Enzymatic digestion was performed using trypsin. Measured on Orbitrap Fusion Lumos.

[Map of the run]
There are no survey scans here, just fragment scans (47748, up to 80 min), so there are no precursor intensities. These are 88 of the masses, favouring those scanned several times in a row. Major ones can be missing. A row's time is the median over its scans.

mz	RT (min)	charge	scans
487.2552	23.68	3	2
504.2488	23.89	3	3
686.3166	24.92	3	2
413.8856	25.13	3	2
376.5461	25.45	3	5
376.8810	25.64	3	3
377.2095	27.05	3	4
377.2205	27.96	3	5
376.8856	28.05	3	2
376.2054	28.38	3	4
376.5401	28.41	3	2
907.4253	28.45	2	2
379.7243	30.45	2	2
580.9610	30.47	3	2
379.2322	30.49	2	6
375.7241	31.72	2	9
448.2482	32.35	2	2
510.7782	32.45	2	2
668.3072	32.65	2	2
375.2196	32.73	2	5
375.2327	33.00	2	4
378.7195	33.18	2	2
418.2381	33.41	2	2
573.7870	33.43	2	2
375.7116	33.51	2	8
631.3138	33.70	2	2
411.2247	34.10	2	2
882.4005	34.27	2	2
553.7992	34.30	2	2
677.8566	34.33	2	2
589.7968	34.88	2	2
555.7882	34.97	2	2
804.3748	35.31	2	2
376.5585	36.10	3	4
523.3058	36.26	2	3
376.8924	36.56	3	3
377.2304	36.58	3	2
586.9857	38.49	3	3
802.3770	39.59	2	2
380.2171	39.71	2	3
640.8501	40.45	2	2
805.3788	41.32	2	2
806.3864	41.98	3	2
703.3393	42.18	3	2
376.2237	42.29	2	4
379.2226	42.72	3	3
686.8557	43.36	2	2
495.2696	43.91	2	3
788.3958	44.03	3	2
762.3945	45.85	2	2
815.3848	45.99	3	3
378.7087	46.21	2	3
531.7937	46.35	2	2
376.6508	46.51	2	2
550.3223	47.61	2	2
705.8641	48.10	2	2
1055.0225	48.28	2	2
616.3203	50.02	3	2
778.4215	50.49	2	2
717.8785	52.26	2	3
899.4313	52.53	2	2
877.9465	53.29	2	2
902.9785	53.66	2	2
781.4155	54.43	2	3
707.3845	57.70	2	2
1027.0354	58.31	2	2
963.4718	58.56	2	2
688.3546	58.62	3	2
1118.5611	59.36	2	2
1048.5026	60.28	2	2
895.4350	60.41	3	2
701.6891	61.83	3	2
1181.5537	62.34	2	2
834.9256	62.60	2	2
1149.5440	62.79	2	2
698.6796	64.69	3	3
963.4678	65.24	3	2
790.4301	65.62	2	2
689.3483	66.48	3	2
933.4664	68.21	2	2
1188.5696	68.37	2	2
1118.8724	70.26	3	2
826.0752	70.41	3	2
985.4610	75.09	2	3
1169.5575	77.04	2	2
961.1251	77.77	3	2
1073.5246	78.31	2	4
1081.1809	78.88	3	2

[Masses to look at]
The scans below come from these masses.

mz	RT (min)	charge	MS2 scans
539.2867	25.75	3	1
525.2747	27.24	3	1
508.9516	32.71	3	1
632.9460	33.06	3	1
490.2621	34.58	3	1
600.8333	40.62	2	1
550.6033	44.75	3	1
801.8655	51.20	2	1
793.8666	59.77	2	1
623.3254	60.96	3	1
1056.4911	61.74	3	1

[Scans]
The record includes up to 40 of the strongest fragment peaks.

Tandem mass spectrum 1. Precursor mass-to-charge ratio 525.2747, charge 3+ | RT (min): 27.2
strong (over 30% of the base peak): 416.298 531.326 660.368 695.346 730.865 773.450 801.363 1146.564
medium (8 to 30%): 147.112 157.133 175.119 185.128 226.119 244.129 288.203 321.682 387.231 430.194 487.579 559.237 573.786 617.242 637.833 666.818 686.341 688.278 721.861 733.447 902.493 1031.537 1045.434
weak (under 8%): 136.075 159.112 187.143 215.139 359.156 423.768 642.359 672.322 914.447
Candidates, best first:
- SIGGLDEEVSIDLAR [likely, 80%]
- other [unlikely, 20%]
Matched peaks: y1 at 175.12, y7 at 773.45, y7++ at 387.23, y8 at 902.49, y9 at 1031.54, y10 at 1146.56, y10++ at 573.79, b7 at 672.32, b8 at 801.36

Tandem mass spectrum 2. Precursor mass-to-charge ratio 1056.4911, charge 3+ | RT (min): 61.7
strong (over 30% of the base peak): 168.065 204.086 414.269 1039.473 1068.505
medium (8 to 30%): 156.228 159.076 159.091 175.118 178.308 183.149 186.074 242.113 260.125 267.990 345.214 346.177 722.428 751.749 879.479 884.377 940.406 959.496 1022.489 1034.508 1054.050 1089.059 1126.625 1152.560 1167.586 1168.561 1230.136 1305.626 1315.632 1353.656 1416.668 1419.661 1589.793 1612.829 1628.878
Candidates, best first:
- GTSQSQVWC[Carbamidomethyl]TN[Deamidated]SQLAVDHVLAGSFESAMR [possible, 40%]
- GTSQSQ[Deamidated]VWC[Carbamidomethyl]TNSQLAVDHVLAGSFESAMR [unlikely, 15%]
- GTSQ[Deamidated]SQVWC[Carbamidomethyl]TNSQLAVDHVLAGSFESAMR [unlikely, 15%]
- GTSQSQVWC[Carbamidomethyl]TNSQ[Deamidated]LAVDHVLAGSFESAMR [unlikely, 10%]
- other [unlikely, 20%]
Matched peaks for the leading candidate: y1 at 175.12, y8 at 884.38, y10 at 1068.51, y11 at 1167.59, y13 at 1419.66, y15 at 1589.79, y18++ at 959.50, b2 at 159.08, imm(W) at 159.09

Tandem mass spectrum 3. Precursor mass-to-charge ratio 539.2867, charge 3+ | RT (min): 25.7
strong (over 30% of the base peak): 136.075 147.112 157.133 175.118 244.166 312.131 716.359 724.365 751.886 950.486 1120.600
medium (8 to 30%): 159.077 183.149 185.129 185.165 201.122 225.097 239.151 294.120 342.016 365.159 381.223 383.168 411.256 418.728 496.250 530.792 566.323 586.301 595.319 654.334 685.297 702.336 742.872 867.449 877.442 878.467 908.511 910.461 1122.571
Candidates, best first:
- LASSHPISVEVDHPK [confident, 99%]
Matched peaks: y1 at 147.11, y2 at 244.17, y3 at 381.22, y5 at 595.32, y6 at 724.37, y8 at 910.46, y13++ at 716.36, y14++ at 751.89, b2 at 185.13, b5 at 496.25, b11 at 1120.60, y14-H2O++ at 742.87, a2 at 157.13, int. AS at 159.08, int. IS at 201.12, int. SH at 225.10, int. SSH-H2O at 294.12, int. SSH at 312.13, int. ASSH at 383.17

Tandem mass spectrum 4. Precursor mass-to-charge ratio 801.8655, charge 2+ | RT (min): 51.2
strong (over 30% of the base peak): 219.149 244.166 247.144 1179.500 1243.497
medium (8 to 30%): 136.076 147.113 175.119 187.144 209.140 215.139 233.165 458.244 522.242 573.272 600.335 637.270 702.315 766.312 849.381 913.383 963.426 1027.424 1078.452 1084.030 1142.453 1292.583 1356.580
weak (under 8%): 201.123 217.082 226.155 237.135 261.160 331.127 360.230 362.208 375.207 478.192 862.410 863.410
Candidates, best first:
- VFITDNFEDM[Oxidation]MPK [probable, 95%]
- VFITDNFEDMM[Oxidation]PK [unlikely, 5%]
Positional isomers that this scan does not fully resolve.
Matched peaks for the leading candidate: y1 at 147.11, y2 at 244.17, y3 at 375.21, y4 at 522.24, y5 at 637.27, y6 at 766.31, y7 at 913.38, y8 at 1027.42, y9 at 1142.45, y10 at 1243.50, y11 at 1356.58, b2 at 247.14, b3 at 360.23, y2-H2O at 226.16, y4-CH4SO at 458.24, y5-CH4SO at 573.27, y6-CH4SO at 702.32, y7-CH4SO at 849.38, y8-CH4SO at 963.43, y9-CH4SO at 1078.45, y10-CH4SO at 1179.50, y11-CH4SO at 1292.58, a2 at 219.15, int. IT-CO at 187.14, int. IT at 215.14, int. TD at 217.08, int. FI-CO at 233.17, int. FI at 261.16, int. TDN at 331.13, int. FIT at 362.21, int. TDNF at 478.19

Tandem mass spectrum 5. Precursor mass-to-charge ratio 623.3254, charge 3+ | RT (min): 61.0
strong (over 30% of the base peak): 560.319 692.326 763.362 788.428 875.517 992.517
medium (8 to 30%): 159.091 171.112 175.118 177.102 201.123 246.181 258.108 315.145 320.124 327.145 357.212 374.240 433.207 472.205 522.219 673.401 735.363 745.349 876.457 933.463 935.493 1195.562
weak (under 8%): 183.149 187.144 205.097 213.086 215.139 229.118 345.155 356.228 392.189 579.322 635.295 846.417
Candidates, best first:
- KYDDIGAIGFDLWQVK [confident, 99%]
Matched peaks: y2 at 246.18, y3 at 374.24, y4 at 560.32, y5 at 673.40, y6 at 788.43, y7 at 935.49, y8 at 992.52, b4 at 522.22, b6 at 692.33, b7 at 763.36, b9 at 933.46, b11 at 1195.56, y3-H2O at 356.23, y3-NH3 at 357.21, b7-H2O at 745.35, a7 at 735.36, int. IG at 171.11, int. GF-CO at 177.10, int. DI-CO at 201.12, int. GF at 205.10, int. DI at 229.12, int. WQ at 315.15, int. GFD at 320.12, int. IGFD at 433.21, imm(W) at 159.09

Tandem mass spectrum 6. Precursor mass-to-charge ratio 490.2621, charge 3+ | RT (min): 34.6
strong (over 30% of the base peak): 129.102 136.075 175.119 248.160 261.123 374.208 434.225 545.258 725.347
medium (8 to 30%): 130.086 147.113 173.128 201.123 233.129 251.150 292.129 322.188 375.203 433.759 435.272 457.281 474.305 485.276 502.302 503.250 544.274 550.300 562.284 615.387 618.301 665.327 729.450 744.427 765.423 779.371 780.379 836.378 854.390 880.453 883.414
Candidates, best first:
- KLPYIEYQGETK [confident, 99%]
Matched peaks: y1 at 147.11, y2 at 248.16, y4 at 434.23, y5 at 562.28, y6 at 725.35, y7 at 854.39, b4 at 502.30, b5 at 615.39, b6 at 744.43, y1-H2O at 129.10, y1-NH3 at 130.09, y5-H2O at 544.27, y5-NH3 at 545.26, y7-H2O at 836.38, b4-NH3 at 485.28, a4 at 474.31, int. PY-CO at 233.13, int. PY at 261.12, int. YQ at 292.13, int. LPY at 374.21, int. PYIE at 503.25, imm(Y) at 136.08

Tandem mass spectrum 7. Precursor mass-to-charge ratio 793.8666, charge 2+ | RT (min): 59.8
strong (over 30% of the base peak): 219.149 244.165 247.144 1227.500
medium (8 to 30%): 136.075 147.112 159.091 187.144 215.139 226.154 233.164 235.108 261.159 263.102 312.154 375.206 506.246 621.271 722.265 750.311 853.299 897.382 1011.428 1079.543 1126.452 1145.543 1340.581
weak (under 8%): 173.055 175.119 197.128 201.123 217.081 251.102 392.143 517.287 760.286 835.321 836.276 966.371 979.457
Relative to scan 4, this peptide measures about 16.00 Da lighter. Recurring here: that scan's b2, y1, y2 and y3. Shifted by that mass: that scan's y4 to 506.25, y5 to 621.27, y6 to 750.31, y7 to 897.38, y8 to 1011.43.
Candidates, best first:
- VFITDNFEDMMPK [confident, 99%]
Matched peaks: y1 at 147.11, y2 at 244.17, y3 at 375.21, y4 at 506.25, y5 at 621.27, y6 at 750.31, y7 at 897.38, y8 at 1011.43, y9 at 1126.45, y10 at 1227.50, y11 at 1340.58, b2 at 247.14, y2-H2O at 226.15, a2 at 219.15, int. IT-CO at 187.14, int. IT-H2O at 197.13, int. IT at 215.14, int. TD at 217.08, int. FI-CO at 233.16, int. FI at 261.16, int. FED at 392.14

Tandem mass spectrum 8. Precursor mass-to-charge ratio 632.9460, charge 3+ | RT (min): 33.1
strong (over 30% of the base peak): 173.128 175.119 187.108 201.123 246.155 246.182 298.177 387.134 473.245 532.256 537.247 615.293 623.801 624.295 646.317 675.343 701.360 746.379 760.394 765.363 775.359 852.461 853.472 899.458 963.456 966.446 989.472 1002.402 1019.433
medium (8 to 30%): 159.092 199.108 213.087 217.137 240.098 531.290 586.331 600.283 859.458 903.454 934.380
Candidates, best first:
- Q[Deamidated]HGYLSSC[Carbamidomethyl]PTN[Deamidated]LGTGM[Oxidation]R [likely, 70%]
- other [unlikely, 30%]
Matched peaks: y1 at 175.12, y5 at 537.25, y7 at 765.36, y9 at 963.46, b5 at 600.28, b8 at 934.38, y6-CH4SO at 586.33, y7-CH4SO at 701.36, y9-CH4SO at 899.46

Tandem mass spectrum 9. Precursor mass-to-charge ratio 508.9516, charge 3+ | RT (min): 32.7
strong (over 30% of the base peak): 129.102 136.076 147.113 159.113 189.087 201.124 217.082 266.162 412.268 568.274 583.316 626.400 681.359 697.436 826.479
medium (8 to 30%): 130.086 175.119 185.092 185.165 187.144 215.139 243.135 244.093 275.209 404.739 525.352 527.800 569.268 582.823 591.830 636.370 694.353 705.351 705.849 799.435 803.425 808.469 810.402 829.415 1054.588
Candidates, best first:
- QTIQDLEATIHKK [confident, 99%]
Matched peaks: y1 at 147.11, y2 at 275.21, y3 at 412.27, y4 at 525.35, y5 at 626.40, y6 at 697.44, y7 at 826.48, y9 at 1054.59, y9++ at 527.80, y10++ at 591.83, y1-H2O at 129.10, y1-NH3 at 130.09, y7-H2O at 808.47, y7-H2O++ at 404.74, y10-H2O++ at 582.82, y10-NH3++ at 583.32, b5-H2O at 568.27, b6-H2O at 681.36, b7-H2O at 810.40, int. TI-CO at 187.14, int. TI at 215.14, int. LE at 243.14, int. QD at 244.09, int. HK at 266.16

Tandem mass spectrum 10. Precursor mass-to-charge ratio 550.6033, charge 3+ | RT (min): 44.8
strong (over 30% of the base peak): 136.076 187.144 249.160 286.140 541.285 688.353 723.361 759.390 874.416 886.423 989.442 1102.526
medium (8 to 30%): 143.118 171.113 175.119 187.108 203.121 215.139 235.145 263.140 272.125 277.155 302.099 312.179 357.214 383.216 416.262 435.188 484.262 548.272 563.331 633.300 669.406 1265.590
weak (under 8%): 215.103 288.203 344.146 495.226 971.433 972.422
Candidates, best first:
- LGDIYVN[Deamidated]DAFGTAHR [confident, 99%]
Matched peaks: y1 at 175.12, y2 at 312.18, y3 at 383.22, y4 at 484.26, y5 at 541.29, y6 at 688.35, y7 at 759.39, y8 at 874.42, y9 at 989.44, y9++ at 495.23, b2 at 171.11, b3 at 286.14, y9-H2O at 971.43, y9-NH3 at 972.42, a2 at 143.12, int. VN[Deamidated]-CO at 187.11, int. VN[Deamidated] at 215.10, int. YV-CO at 235.15, int. IY-CO at 249.16, int. YV at 263.14, int. IY at 277.16, int. N[Deamidated]DA at 302.10, imm(Y) at 136.08

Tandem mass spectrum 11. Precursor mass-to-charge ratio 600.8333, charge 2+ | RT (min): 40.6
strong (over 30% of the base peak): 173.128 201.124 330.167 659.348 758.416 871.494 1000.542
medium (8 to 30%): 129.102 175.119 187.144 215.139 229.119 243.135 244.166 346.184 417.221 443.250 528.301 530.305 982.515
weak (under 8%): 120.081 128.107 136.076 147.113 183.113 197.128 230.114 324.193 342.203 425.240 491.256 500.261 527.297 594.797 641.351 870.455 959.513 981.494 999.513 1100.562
Candidates, best first:
- TVELVEIAGNR [confident, 99%]
Matched peaks: y1 at 175.12, y3 at 346.18, y4 at 417.22, y5 at 530.31, y6 at 659.35, y7 at 758.42, y8 at 871.49, y9 at 1000.54, b2 at 201.12, b3 at 330.17, b4 at 443.25, b2-H2O at 183.11, b4-H2O at 425.24, a2 at 173.13, int. EL-CO at 215.14, int. VE at 229.12, int. EL at 243.14, int. VEL-H2O at 324.19, int. VEL at 342.20

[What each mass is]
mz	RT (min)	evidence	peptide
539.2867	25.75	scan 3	LASSHPISVEVDHPK
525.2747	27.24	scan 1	SIGGLDEEVSIDLAR (uncertain)
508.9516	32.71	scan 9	QTIQDLEATIHKK
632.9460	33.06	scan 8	Q[Deamidated]HGYLSSC[Carbamidomethyl]PTN[Deamidated]LGTGM[Oxidation]R (uncertain)
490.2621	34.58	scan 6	KLPYIEYQGETK
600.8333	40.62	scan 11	TVELVEIAGNR
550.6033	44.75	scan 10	LGDIYVN[Deamidated]DAFGTAHR
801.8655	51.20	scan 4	VFITDNFEDM[Oxidation]MPK (site uncertain)
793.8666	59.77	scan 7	VFITDNFEDMMPK
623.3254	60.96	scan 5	KYDDIGAIGFDLWQVK
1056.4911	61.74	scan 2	GTSQSQVWC[Carbamidomethyl]TN[Deamidated]SQLAVDHVLAGSFESAMR (only a guess)